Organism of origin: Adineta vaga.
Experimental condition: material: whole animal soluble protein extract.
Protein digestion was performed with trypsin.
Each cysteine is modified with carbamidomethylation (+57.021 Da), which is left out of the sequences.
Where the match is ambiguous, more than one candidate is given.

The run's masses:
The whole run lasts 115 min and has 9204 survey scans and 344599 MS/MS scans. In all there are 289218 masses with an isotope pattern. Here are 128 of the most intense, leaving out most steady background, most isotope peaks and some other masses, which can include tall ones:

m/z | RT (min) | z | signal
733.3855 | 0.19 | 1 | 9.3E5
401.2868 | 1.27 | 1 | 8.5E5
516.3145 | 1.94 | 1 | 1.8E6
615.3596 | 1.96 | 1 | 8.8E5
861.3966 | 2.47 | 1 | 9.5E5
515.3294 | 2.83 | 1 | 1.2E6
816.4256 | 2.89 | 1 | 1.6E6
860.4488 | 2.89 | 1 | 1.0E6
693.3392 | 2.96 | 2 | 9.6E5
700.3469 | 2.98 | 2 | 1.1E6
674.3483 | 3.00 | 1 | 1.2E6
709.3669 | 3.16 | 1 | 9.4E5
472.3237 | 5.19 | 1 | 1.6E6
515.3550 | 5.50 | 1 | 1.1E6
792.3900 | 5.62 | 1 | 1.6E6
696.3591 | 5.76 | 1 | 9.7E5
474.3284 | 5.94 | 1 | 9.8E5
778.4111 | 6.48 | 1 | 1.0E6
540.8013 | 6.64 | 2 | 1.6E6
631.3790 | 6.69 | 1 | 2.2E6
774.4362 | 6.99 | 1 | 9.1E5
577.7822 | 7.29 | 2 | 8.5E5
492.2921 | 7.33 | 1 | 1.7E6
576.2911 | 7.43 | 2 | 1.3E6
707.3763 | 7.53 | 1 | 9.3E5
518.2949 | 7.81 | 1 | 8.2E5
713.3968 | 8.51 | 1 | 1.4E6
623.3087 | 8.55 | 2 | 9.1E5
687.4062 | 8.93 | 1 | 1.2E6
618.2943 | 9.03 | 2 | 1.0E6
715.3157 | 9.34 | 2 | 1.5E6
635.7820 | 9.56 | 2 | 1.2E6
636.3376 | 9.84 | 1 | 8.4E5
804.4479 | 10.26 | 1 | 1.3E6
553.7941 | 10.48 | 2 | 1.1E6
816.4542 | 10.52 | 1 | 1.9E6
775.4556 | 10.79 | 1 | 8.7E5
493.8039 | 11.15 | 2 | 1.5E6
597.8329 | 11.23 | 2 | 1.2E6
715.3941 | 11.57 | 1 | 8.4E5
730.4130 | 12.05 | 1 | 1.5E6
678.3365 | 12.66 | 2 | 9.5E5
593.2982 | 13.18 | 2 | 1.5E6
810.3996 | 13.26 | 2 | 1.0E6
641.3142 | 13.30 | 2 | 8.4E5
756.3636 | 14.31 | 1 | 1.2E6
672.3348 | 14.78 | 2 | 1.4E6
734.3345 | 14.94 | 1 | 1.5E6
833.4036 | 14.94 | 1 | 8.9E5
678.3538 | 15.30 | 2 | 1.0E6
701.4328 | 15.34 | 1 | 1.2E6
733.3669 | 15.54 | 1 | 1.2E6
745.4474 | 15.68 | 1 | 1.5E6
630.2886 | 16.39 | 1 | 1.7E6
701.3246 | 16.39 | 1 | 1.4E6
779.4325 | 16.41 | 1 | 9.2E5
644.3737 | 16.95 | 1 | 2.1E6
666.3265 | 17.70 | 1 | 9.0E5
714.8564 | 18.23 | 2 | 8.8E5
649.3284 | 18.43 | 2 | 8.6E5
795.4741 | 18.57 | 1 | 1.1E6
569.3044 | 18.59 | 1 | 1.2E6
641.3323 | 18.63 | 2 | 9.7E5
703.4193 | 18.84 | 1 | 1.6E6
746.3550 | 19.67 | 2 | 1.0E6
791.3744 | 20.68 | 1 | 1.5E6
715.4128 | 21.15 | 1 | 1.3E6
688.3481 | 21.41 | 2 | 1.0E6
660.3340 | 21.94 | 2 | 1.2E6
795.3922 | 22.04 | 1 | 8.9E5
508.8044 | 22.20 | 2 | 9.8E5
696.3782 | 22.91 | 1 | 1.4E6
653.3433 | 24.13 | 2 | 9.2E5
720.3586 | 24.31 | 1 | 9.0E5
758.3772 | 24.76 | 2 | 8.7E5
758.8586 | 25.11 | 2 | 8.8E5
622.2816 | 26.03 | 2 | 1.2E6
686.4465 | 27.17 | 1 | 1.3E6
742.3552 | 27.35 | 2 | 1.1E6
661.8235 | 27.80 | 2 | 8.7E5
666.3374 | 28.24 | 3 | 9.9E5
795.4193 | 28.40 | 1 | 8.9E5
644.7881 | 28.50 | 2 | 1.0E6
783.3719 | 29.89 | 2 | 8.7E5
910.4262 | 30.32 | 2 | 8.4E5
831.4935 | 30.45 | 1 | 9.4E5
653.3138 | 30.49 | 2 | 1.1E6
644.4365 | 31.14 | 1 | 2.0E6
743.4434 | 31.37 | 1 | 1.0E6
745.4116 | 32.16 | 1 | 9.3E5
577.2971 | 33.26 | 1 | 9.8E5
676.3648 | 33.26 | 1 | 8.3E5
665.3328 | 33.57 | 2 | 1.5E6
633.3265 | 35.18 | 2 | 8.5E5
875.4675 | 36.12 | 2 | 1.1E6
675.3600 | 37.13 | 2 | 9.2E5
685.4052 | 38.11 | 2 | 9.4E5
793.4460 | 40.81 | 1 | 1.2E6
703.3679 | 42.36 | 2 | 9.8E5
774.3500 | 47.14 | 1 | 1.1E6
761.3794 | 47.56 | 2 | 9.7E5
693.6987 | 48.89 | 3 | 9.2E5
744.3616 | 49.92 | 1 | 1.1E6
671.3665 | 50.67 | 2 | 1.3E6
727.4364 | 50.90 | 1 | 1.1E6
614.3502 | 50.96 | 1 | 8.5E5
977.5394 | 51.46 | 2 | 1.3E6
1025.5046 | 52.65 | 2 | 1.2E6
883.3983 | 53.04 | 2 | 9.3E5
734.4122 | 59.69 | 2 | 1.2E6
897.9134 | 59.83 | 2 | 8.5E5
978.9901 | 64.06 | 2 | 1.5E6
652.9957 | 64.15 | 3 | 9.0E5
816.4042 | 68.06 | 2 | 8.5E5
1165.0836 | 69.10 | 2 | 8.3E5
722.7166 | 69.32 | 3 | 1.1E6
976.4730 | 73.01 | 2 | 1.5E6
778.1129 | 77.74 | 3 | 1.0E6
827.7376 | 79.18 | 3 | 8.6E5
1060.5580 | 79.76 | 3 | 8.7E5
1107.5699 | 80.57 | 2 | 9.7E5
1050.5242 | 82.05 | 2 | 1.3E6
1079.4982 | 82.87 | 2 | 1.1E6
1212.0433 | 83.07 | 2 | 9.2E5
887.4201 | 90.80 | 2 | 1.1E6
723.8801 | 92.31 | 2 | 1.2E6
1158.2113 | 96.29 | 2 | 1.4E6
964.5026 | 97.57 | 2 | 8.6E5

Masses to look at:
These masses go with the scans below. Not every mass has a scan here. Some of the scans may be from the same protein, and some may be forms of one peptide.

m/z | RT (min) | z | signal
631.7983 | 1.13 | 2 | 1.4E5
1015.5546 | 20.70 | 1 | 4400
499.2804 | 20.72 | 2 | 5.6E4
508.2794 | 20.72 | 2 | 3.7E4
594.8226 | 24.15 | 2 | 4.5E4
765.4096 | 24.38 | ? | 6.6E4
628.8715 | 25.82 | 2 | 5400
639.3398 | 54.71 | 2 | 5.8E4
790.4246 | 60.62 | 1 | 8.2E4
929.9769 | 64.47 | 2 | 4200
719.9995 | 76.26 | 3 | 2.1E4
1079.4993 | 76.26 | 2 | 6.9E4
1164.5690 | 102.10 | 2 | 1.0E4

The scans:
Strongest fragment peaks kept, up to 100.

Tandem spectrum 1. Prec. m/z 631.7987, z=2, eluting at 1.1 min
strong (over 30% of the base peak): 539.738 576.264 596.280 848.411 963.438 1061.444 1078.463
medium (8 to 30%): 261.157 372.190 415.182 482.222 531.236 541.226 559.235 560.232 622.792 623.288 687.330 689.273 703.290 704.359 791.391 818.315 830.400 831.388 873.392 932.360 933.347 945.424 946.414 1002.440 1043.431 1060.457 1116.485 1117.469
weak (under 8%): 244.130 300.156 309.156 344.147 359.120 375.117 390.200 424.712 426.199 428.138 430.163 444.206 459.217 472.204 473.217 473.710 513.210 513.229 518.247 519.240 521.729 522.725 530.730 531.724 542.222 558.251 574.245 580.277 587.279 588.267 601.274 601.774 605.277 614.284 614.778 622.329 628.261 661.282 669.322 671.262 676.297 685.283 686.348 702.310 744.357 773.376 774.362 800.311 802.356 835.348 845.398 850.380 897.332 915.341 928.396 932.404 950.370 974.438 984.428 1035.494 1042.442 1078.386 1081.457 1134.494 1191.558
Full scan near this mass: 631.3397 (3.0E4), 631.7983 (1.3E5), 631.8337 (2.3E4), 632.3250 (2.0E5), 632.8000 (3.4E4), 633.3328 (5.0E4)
Match: AIDDGSKGEENK
Probability: 0.75
Peak identities: [(261.157, "y2"), (390.200, "y3"), (519.240, "y4"), (576.264, "y5"), (704.359, "y6"), (791.391, "y7"), (848.411, "y8"), (424.712, "y8 2+"), (963.438, "y9"), (482.222, "y9 2+"), (1078.463, "y10"), (539.738, "y10 2+"), (1191.558, "y11"), (596.280, "y11 2+"), (300.156, "b3"), (415.182, "b4"), (472.204, "b5"), (559.235, "b6"), (687.330, "b7"), (744.357, "b8"), (873.392, "b9"), (1002.440, "b10"), (1116.485, "b11"), (244.130, "y2-NH3"), (372.190, "y3-H2O"), (558.251, "y5-H2O"), (686.348, "y6-H2O"), (773.376, "y7-H2O"), (774.362, "y7-NH3"), (830.400, "y8-H2O"), (831.388, "y8-NH3"), (945.424, "y9-H2O"), (946.414, "y9-NH3"), (473.217, "y9-H2O 2+"), (473.710, "y9-NH3 2+"), (1060.457, "y10-H2O"), (1061.444, "y10-NH3"), (530.730, "y10-H2O 2+"), (587.279, "y11-H2O 2+"), (541.226, "b6-H2O"), (669.322, "b7-H2O"), (984.428, "b10-H2O"), (444.206, "a5"), (845.398, "a9"), (974.438, "a10"), (622.792, "precursor-H2O 2+"), (623.288, "precursor-NH3 2+"), (344.147, "int IDD"), (375.117, "int DDGS")]

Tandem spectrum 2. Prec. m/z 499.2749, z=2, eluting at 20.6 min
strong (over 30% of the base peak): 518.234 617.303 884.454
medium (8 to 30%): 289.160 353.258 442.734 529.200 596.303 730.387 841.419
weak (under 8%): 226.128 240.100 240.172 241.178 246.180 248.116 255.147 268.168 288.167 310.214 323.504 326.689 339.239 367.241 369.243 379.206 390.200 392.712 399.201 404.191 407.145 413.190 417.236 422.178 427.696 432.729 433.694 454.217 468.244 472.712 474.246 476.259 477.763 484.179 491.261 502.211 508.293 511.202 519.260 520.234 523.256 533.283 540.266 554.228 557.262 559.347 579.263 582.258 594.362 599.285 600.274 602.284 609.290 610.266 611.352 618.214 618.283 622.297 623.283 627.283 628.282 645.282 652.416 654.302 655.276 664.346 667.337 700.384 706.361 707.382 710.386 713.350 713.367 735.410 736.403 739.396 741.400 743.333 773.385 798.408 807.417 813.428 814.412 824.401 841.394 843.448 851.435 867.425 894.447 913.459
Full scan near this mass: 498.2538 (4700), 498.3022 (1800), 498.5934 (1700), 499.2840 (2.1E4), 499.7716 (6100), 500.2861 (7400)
Match: IAT[-18.0106]IVNDNR
Probability: 0.85
Peak identities: [(289.160, "y2"), (404.191, "y3"), (518.234, "y4"), (617.303, "y5"), (730.387, "y6"), (813.428, "y7"), (884.454, "y8"), (442.734, "y8 2+"), (268.168, "b3"), (594.362, "b6"), (599.285, "y5-H2O"), (600.274, "y5-NH3"), (713.350, "y6-NH3"), (867.425, "y8-NH3"), (240.172, "a3")]

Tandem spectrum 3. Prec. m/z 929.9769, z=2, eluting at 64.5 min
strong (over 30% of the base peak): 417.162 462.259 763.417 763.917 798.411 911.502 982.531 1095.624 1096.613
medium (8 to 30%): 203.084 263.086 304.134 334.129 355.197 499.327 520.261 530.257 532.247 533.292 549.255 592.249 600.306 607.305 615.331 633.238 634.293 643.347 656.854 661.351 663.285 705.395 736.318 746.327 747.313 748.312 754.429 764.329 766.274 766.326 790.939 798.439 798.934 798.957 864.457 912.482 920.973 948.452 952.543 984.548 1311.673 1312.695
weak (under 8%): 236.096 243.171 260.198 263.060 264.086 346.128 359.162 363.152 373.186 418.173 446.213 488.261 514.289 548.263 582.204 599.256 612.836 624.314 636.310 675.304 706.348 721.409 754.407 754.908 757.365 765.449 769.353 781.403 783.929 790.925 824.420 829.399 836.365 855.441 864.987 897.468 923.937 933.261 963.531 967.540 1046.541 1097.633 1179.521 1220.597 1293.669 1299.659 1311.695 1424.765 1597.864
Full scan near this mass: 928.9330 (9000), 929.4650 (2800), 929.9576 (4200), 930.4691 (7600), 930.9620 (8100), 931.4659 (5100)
Match: MMATLSELAIHQADSLK
Probability: 0.99
Peak identities: [(260.198, "y2"), (462.259, "y4"), (533.292, "y5"), (661.351, "y6"), (798.411, "y7"), (911.502, "y8"), (982.531, "y9"), (1095.624, "y10"), (612.836, "y11 2+"), (1311.695, "y12"), (1424.765, "y13"), (763.417, "y14 2+"), (798.934, "y15 2+"), (864.457, "y16 2+"), (263.086, "b2"), (334.129, "b3"), (548.263, "b5"), (764.329, "b7"), (948.452, "b9"), (243.171, "y2-NH3"), (643.347, "y6-H2O"), (1293.669, "y12-H2O"), (754.407, "y14-H2O 2+"), (754.908, "y14-NH3 2+"), (855.441, "y16-H2O 2+"), (417.162, "b4-H2O"), (746.327, "b7-H2O"), (520.261, "a5"), (920.973, "precursor-H2O 2+"), (203.084, "int MA"), (304.134, "int MAT"), (763.917, "y14 2+ isotope")]

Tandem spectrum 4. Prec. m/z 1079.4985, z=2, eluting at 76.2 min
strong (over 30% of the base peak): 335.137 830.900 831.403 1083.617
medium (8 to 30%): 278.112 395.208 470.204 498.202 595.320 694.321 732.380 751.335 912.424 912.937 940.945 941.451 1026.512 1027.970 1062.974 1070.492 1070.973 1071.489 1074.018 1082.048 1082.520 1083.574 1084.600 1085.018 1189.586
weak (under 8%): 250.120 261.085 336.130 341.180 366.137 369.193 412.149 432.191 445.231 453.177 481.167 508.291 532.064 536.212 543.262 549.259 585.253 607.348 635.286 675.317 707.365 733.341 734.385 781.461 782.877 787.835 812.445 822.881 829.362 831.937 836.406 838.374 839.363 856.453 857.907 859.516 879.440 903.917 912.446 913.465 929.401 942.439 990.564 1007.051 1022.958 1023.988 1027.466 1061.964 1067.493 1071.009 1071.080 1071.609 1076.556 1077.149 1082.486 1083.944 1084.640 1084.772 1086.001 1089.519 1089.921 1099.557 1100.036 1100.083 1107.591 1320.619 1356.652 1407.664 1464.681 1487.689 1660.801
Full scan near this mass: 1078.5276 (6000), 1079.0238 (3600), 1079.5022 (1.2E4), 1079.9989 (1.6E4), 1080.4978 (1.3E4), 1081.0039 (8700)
Match: NYGYQ[+0.9840]VGSVYFFHSLGYR
Probability: 0.95
Peak identities: [(395.208, "y3"), (508.291, "y4"), (595.320, "y5"), (732.380, "y6"), (879.440, "y7"), (1026.512, "y8"), (1189.586, "y9"), (1660.801, "y14"), (830.900, "y14 2+"), (912.446, "y15 2+"), (940.945, "y16 2+"), (278.112, "b2"), (335.137, "b3"), (498.202, "b4"), (903.917, "y15-NH3 2+"), (261.085, "b2-NH3"), (481.167, "b4-NH3"), (250.120, "a2"), (470.204, "a4"), (1070.492, "precursor-H2O 2+"), (1071.009, "precursor-NH3 2+"), (831.403, "y14 2+ isotope"), (941.451, "y16 2+ isotope")]

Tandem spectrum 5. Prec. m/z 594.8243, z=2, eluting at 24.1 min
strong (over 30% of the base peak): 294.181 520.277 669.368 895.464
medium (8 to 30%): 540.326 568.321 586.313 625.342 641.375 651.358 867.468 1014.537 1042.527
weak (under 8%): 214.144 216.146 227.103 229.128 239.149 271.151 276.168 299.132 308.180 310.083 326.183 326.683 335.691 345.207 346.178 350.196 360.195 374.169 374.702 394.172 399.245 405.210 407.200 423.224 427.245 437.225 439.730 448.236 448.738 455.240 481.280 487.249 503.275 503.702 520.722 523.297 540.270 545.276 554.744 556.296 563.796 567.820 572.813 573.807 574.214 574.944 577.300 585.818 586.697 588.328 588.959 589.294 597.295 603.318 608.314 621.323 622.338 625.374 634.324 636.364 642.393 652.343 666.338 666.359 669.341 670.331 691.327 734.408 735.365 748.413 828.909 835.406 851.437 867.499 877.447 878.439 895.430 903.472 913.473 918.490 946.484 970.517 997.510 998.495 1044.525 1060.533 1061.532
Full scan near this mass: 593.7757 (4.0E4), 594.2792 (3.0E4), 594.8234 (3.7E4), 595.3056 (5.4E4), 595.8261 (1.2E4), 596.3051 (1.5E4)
Match: RNPSLTPEFK
Probability: 0.99
Peak identities: [(294.181, "y2"), (423.224, "y3"), (520.277, "y4"), (621.323, "y5"), (734.408, "y6"), (918.490, "y8"), (271.151, "b2"), (455.240, "b4"), (568.321, "b5"), (669.368, "b6"), (895.464, "b8"), (448.236, "b8 2+"), (1042.527, "b9"), (405.210, "y3-H2O"), (603.318, "y5-H2O"), (1014.537, "y9-H2O"), (350.196, "b3-H2O"), (437.225, "b4-H2O"), (651.358, "b6-H2O"), (652.343, "b6-NH3"), (326.183, "b6-H2O 2+"), (748.413, "b7-H2O"), (877.447, "b8-H2O"), (878.439, "b8-NH3"), (427.245, "a4"), (540.326, "a5"), (641.375, "a6"), (867.468, "a8"), (585.818, "precursor-H2O 2+"), (586.313, "precursor-NH3 2+"), (227.103, "int PE"), (374.169, "int PEF"), (448.738, "b8 2+ isotope")]

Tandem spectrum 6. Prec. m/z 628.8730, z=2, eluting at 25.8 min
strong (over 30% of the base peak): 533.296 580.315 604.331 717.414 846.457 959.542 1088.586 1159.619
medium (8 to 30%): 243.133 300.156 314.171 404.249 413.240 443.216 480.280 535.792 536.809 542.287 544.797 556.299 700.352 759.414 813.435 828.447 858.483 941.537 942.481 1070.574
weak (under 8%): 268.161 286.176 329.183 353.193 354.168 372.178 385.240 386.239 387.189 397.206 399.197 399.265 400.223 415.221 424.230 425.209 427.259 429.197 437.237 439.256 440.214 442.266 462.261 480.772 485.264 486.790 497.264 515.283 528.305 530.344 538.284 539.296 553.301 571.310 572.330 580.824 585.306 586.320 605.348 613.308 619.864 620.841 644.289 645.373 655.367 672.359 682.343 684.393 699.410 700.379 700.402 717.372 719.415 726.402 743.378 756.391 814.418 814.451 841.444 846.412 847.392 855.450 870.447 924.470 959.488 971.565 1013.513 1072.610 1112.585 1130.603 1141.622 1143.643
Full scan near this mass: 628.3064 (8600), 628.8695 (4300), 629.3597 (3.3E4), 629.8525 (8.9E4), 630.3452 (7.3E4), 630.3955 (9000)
Relative to scan 2, the neutral mass is about 259.20 Da heavier. Moved by the same mass, divided by the ion's charge: that scan's y7 to 1072.610 (y9 here), y8 to 1143.643 (y10 here), y8 2+ to 572.330 (y10 2+ here).
Match: IATIVNDNRIK
Probability: 0.90
Peak identities: [(530.344, "y4"), (645.373, "y5"), (759.414, "y6"), (858.483, "y7"), (971.565, "y8"), (1072.610, "y9"), (536.809, "y9 2+"), (1143.643, "y10"), (572.330, "y10 2+"), (286.176, "b3"), (399.265, "b4"), (841.444, "b8"), (528.305, "y9-NH3 2+"), (268.161, "b3-H2O"), (619.864, "precursor-H2O 2+")]
Probable co-eluting peptide: VAELELAEKEK (2+, m/z 629.85): b3 300.156, y3 404.249, b4 413.240, y4 533.296, b5 542.287, y5 604.331, b6 655.367, y6 717.414, b7 726.402, y7 846.457, b8 855.450, y8 959.542, y9 1088.586, b10 1112.585, y10 1159.619

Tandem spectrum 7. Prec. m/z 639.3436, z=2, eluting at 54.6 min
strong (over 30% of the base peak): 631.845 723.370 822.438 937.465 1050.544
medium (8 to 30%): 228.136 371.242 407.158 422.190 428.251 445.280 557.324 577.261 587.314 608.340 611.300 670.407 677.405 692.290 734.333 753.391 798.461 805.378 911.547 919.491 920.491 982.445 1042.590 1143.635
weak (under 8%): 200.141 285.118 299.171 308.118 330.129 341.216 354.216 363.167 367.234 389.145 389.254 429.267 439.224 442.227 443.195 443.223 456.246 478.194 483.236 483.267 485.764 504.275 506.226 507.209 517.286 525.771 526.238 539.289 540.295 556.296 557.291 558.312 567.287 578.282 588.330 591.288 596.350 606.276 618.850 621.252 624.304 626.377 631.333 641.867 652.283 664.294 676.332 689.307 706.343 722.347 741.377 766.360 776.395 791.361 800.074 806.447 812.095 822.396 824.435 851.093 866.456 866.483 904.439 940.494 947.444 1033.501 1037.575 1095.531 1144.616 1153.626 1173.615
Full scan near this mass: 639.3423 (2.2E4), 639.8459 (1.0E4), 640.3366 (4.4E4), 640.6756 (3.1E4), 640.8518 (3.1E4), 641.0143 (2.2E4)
Match: NILDVDYNALK
Probability: 0.99
Peak identities: [(445.280, "y4"), (608.340, "y5"), (723.370, "y6"), (822.438, "y7"), (937.465, "y8"), (1050.544, "y9"), (525.771, "y9 2+"), (228.136, "b2"), (341.216, "b3"), (456.246, "b4"), (947.444, "b8"), (428.251, "y4-NH3"), (706.343, "y6-NH3"), (1033.501, "y9-NH3"), (439.224, "b4-NH3"), (200.141, "a2"), (299.171, "int NAL"), (330.129, "int DVD")]

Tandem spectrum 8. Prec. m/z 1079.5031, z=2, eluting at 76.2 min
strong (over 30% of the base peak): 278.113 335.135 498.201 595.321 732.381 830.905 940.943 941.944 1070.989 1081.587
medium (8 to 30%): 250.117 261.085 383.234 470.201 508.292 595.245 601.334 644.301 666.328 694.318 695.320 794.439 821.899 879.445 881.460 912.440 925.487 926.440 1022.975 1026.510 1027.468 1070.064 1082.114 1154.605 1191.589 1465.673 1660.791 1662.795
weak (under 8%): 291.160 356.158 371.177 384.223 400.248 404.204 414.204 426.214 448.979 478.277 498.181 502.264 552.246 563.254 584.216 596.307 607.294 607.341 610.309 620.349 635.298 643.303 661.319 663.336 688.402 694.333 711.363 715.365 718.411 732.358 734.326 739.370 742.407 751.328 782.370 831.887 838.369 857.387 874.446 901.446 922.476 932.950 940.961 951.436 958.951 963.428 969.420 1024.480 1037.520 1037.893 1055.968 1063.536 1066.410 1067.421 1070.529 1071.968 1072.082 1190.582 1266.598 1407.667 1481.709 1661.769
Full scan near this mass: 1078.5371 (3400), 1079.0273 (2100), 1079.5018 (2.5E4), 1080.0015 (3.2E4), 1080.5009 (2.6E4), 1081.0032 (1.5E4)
Same precursor as scan 4 and at about the same time. Shared peaks include that scan's y5, y6, y7, y8, y14, y14 2+, y15 2+ and y16 2+.
Match: NYGYQ[+0.9840]VGSVYFFHSLGYR
Probability: 0.90
Peak identities: [(508.292, "y4"), (595.321, "y5"), (732.381, "y6"), (879.445, "y7"), (1026.510, "y8"), (1660.791, "y14"), (830.905, "y14 2+"), (912.440, "y15 2+"), (940.961, "y16 2+"), (278.113, "b2"), (335.135, "b3"), (498.201, "b4"), (969.420, "b9"), (715.365, "y6-NH3"), (821.899, "y14-H2O 2+"), (261.085, "b2-NH3"), (951.436, "b9-H2O"), (250.117, "a2"), (470.201, "a4"), (1070.989, "precursor-NH3 2+")]

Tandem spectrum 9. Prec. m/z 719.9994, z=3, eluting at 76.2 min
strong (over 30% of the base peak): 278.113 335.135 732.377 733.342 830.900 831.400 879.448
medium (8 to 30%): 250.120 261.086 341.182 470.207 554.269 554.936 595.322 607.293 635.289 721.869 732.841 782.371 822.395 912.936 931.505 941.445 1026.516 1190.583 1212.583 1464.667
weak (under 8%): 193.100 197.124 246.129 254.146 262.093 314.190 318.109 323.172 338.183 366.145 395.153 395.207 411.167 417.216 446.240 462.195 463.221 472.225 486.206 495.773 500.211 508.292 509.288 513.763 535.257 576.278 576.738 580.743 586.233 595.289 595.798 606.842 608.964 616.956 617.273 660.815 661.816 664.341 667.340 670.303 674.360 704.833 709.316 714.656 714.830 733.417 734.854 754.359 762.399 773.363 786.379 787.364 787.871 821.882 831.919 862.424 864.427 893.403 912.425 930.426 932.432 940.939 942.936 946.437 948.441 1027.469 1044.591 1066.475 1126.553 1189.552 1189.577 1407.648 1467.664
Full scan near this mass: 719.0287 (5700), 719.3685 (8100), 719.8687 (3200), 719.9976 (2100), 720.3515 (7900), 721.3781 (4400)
The same neutral mass as scan 4, at another charge and at about the same time. The peaks in common include that scan's y5, y6, y7, y8, y9, y14 2+, y15 2+ and y16 2+.
Match: NYGYQ[+0.9840]VGSVYFFHSLGYR
Probability: 0.85
Peak identities: [(338.183, "y2"), (395.207, "y3"), (508.292, "y4"), (595.322, "y5"), (732.377, "y6"), (879.448, "y7"), (1026.516, "y8"), (513.763, "y8 2+"), (1189.577, "y9"), (595.289, "y9 2+"), (830.900, "y14 2+"), (912.425, "y15 2+"), (940.939, "y16 2+"), (278.113, "b2"), (335.135, "b3"), (862.424, "y7-NH3"), (822.395, "y14-NH3 2+"), (932.432, "y16-NH3 2+"), (261.086, "b2-NH3"), (318.109, "b3-NH3"), (250.120, "a2"), (831.400, "y14 2+ isotope")]

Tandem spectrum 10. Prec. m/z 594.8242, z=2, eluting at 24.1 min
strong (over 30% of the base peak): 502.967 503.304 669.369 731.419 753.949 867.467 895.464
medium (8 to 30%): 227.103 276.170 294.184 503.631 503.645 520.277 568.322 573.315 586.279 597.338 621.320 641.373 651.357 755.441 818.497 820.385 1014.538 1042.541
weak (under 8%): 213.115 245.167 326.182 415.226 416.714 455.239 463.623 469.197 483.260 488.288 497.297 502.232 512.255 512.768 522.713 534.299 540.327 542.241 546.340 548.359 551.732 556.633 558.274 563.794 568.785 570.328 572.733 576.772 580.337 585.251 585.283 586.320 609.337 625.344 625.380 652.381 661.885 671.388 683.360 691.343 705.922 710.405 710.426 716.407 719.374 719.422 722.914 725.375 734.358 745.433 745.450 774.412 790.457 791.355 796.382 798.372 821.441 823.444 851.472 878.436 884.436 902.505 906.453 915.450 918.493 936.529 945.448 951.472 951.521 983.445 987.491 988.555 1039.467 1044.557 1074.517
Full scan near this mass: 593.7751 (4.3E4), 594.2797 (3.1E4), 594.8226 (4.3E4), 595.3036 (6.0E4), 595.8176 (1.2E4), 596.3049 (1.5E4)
The same precursor as scan 5 and at about the same time. Recurring here: that scan's b5, b6, b8, b9, y2, y4, y5 and y8.
Match: RNPSLTPEFK
Probability: 0.99
Peak identities: [(294.184, "y2"), (520.277, "y4"), (621.320, "y5"), (821.441, "y7"), (918.493, "y8"), (455.239, "b4"), (568.322, "b5"), (669.369, "b6"), (895.464, "b8"), (1042.541, "b9"), (276.170, "y2-H2O"), (716.407, "y6-H2O"), (1014.538, "y9-H2O"), (651.357, "b6-H2O"), (326.182, "b6-H2O 2+"), (878.436, "b8-NH3"), (512.768, "b9-H2O 2+"), (540.327, "a5"), (641.373, "a6"), (867.467, "a8")]

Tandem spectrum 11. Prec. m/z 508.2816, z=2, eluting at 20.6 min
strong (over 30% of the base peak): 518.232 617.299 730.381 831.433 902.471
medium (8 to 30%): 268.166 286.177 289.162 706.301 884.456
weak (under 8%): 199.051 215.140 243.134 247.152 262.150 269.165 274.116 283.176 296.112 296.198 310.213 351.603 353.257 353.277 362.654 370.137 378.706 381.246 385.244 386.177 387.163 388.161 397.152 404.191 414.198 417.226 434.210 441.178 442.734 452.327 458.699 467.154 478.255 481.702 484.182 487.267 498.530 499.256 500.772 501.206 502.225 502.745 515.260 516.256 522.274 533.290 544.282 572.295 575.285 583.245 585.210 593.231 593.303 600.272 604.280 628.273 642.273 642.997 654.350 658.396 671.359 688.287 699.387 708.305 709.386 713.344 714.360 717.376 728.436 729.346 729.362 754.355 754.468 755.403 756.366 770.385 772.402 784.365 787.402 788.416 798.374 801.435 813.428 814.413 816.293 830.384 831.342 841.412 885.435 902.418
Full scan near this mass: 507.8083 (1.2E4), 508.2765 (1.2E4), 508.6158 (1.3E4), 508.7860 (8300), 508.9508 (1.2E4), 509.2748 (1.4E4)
Relative to scan 2, the neutral mass is about 18.01 Da heavier. Shared peaks include scan 2's y2, y3, y4, y5 and y6. Moved by the same mass: scan 2's b3 to 286.177, y7 to 831.433, y8 to 902.471.
Match: IATIVNDNR
Probability: 0.99
Peak identities: [(289.162, "y2"), (404.191, "y3"), (518.232, "y4"), (617.299, "y5"), (730.381, "y6"), (831.433, "y7"), (902.471, "y8"), (286.177, "b3"), (386.177, "y3-H2O"), (387.163, "y3-NH3"), (501.206, "y4-NH3"), (600.272, "y5-NH3"), (813.428, "y7-H2O"), (814.413, "y7-NH3"), (884.456, "y8-H2O"), (442.734, "y8-H2O 2+"), (268.166, "b3-H2O"), (709.386, "b7-H2O"), (215.140, "int TI"), (385.244, "int ATIV")]

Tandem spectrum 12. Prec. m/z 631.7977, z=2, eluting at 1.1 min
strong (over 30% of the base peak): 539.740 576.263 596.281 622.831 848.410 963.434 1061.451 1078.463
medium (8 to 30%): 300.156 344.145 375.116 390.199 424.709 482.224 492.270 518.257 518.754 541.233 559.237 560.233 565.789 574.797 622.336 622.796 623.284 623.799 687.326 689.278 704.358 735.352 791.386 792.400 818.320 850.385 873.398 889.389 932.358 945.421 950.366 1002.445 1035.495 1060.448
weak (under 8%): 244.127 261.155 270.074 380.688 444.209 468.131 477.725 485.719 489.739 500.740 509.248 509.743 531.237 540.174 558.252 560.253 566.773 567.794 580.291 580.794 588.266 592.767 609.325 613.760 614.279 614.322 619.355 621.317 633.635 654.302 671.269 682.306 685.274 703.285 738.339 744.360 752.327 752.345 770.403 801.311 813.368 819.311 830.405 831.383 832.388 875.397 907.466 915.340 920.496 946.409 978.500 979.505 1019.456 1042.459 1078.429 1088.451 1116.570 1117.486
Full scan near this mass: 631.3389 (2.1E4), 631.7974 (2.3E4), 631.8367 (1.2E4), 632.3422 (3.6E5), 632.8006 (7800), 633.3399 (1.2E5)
Match: AIDDGSKGEENK
Probability: 0.75
Peak identities: [(261.155, "y2"), (390.199, "y3"), (576.263, "y5"), (704.358, "y6"), (791.386, "y7"), (848.410, "y8"), (424.709, "y8 2+"), (963.434, "y9"), (482.224, "y9 2+"), (1078.463, "y10"), (539.740, "y10 2+"), (596.281, "y11 2+"), (300.156, "b3"), (559.237, "b6"), (687.326, "b7"), (744.360, "b8"), (873.398, "b9"), (1002.445, "b10"), (244.127, "y2-NH3"), (558.252, "y5-H2O"), (830.405, "y8-H2O"), (831.383, "y8-NH3"), (945.421, "y9-H2O"), (946.409, "y9-NH3"), (1060.448, "y10-H2O"), (1061.451, "y10-NH3"), (541.233, "b6-H2O"), (622.796, "precursor-H2O 2+"), (623.284, "precursor-NH3 2+"), (344.145, "int IDD"), (375.116, "int DDGS"), (444.209, "int KGEE")]

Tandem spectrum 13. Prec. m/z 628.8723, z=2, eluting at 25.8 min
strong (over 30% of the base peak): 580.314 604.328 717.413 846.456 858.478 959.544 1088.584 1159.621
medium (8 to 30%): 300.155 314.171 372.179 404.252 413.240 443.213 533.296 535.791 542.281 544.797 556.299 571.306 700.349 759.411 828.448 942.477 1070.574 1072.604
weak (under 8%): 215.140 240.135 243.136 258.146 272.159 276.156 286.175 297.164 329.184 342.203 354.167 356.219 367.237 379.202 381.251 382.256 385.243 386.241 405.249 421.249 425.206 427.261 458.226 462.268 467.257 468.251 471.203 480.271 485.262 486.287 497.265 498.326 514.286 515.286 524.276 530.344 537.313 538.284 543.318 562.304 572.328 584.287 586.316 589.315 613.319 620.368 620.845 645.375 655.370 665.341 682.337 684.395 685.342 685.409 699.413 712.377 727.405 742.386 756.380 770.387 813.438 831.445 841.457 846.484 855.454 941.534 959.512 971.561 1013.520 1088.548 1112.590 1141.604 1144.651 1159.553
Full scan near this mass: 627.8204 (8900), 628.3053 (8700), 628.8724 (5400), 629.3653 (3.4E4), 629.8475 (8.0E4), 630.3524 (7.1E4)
The same precursor as scan 6 and at about the same time. Recurring here: scan 6's b8, y4, y5, y6, y7, y8, y9 and y10 2+.
Match: IATIVNDNRIK
Probability: 0.90
Peak identities: [(530.344, "y4"), (645.375, "y5"), (759.411, "y6"), (858.478, "y7"), (971.561, "y8"), (486.287, "y8 2+"), (1072.604, "y9"), (572.328, "y10 2+"), (286.175, "b3"), (498.326, "b5"), (727.405, "b7"), (841.457, "b8"), (742.386, "y6-NH3"), (381.251, "b4-H2O"), (620.368, "precursor-NH3 2+")]
Probable co-eluting peptide: VAELELAEKEK (2+, m/z 629.85): y2 276.156, b3 300.155, y3 404.252, b4 413.240, y4 533.296, b5 542.281, y5 604.328, b6 655.370, y6 717.413, y7 846.456, y8 959.544, y9 1088.584, b10 1112.590, y10 1159.621

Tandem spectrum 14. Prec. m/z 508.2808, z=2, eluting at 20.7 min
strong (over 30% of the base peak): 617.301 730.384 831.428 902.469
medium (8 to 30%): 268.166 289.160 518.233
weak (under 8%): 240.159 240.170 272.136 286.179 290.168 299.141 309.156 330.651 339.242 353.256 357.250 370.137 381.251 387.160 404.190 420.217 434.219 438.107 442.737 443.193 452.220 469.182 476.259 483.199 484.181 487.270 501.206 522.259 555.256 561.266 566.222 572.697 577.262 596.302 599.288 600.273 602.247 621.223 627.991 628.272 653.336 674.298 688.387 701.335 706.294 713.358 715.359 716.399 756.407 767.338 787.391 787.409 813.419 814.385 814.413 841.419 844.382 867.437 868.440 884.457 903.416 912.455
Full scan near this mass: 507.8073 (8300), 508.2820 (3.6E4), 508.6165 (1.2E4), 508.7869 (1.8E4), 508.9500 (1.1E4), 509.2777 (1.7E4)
The same precursor as scan 11 and at about the same time. Shared peaks include that scan's b3, y2, y3, y4, y5, y6, y7 and y8.
Match: IATIVNDNR
Probability: 0.99
Peak identities: [(289.160, "y2"), (404.190, "y3"), (518.233, "y4"), (617.301, "y5"), (309.156, "y5 2+"), (730.384, "y6"), (831.428, "y7"), (902.469, "y8"), (286.179, "b3"), (272.136, "y2-NH3"), (387.160, "y3-NH3"), (501.206, "y4-NH3"), (599.288, "y5-H2O"), (600.273, "y5-NH3"), (713.358, "y6-NH3"), (813.419, "y7-H2O"), (814.413, "y7-NH3"), (884.457, "y8-H2O"), (442.737, "y8-H2O 2+"), (268.166, "b3-H2O"), (381.251, "b4-H2O")]

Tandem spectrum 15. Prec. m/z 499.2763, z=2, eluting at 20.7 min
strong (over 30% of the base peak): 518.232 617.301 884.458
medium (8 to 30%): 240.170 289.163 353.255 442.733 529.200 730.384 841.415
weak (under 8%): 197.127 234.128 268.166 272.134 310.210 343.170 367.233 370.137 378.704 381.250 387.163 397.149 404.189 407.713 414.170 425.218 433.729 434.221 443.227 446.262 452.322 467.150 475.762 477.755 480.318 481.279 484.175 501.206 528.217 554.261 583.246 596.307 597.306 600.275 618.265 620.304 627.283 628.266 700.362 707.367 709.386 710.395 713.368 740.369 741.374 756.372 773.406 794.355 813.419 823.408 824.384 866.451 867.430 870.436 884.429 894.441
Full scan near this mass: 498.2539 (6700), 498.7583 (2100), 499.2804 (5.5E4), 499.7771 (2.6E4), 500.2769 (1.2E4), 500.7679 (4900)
Same precursor as scan 2 and at about the same time. Shared peaks include scan 2's y2, y3, y4, y5, y6, y7, y8 and y8 2+.
Match: IAT[-18.0106]IVNDNR
Probability: 0.90
Peak identities: [(289.163, "y2"), (404.189, "y3"), (518.232, "y4"), (617.301, "y5"), (730.384, "y6"), (813.419, "y7"), (884.458, "y8"), (442.733, "y8 2+"), (268.166, "b3"), (381.250, "b4"), (480.318, "b5"), (709.386, "b7"), (272.134, "y2-NH3"), (387.163, "y3-NH3"), (501.206, "y4-NH3"), (600.275, "y5-NH3"), (866.451, "y8-H2O"), (867.430, "y8-NH3"), (433.729, "y8-H2O 2+"), (434.221, "y8-NH3 2+"), (240.170, "a3"), (353.255, "a4"), (452.322, "a5"), (197.127, "int T[-18.0106]I"), (367.233, "int AT[-18.0106]IV")]

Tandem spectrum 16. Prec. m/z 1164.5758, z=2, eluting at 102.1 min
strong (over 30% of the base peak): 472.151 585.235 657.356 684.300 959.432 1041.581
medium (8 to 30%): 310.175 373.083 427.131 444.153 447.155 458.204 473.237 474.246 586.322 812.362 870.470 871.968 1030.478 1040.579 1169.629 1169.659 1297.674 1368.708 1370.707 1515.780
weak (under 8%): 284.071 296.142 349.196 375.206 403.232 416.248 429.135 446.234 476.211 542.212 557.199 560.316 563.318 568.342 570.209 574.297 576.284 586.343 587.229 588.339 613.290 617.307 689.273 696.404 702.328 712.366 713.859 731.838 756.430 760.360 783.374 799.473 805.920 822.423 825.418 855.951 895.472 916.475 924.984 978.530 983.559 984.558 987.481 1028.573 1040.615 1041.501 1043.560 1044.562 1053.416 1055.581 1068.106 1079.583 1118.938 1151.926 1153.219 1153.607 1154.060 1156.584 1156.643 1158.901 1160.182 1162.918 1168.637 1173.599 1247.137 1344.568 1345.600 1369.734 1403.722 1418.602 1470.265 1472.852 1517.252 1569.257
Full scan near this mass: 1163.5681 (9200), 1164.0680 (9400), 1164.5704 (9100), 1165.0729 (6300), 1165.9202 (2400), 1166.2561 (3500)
Match: no reliable match

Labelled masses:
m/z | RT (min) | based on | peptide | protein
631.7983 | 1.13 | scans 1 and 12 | AIDDGSKGEENK (uncertain) | -
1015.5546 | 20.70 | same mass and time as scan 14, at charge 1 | IATIVNDNR | Vitellogenin domain-containing protein (A0A814YL82)
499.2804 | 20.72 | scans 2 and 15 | IAT[-18.0106]IVNDNR | Vitellogenin domain-containing protein (A0A814YL82)
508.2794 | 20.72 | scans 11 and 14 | IATIVNDNR | Vitellogenin domain-containing protein (A0A814YL82)
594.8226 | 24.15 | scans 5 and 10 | RNPSLTPEFK | Vitellogenin domain-containing protein (A0A814YL82)
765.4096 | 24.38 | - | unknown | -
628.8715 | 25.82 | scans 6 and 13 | IATIVNDNRIK | Vitellogenin domain-containing protein (A0A814YL82)
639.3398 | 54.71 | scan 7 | NILDVDYNALK | Vitellogenin domain-containing protein (A0A814YL82)
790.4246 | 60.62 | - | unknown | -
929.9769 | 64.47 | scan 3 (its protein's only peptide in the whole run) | MMATLSELAIHQADSLK | Uncharacterized protein (A0A813QDJ5) (rests on one peptide)
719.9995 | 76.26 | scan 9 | NYGYQ[+0.9840]VGSVYFFHSLGYR | Vitellogenin domain-containing protein (A0A814YL82)
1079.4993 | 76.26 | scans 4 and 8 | NYGYQ[+0.9840]VGSVYFFHSLGYR | Vitellogenin domain-containing protein (A0A814YL82)
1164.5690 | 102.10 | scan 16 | unknown | -

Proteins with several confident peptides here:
- Scans 2, 4, 5, 6, 7, 8, 9, 10, 11, 13, 14 and 15: 5 peptides of Vitellogenin domain-containing protein (IZO911_LOCUS30220, A0A814YL82, Adineta steineri). These scans cover residues 2473-2490, 2532-2542, 2602-2612 and 2910-2919 of its 3088 residues.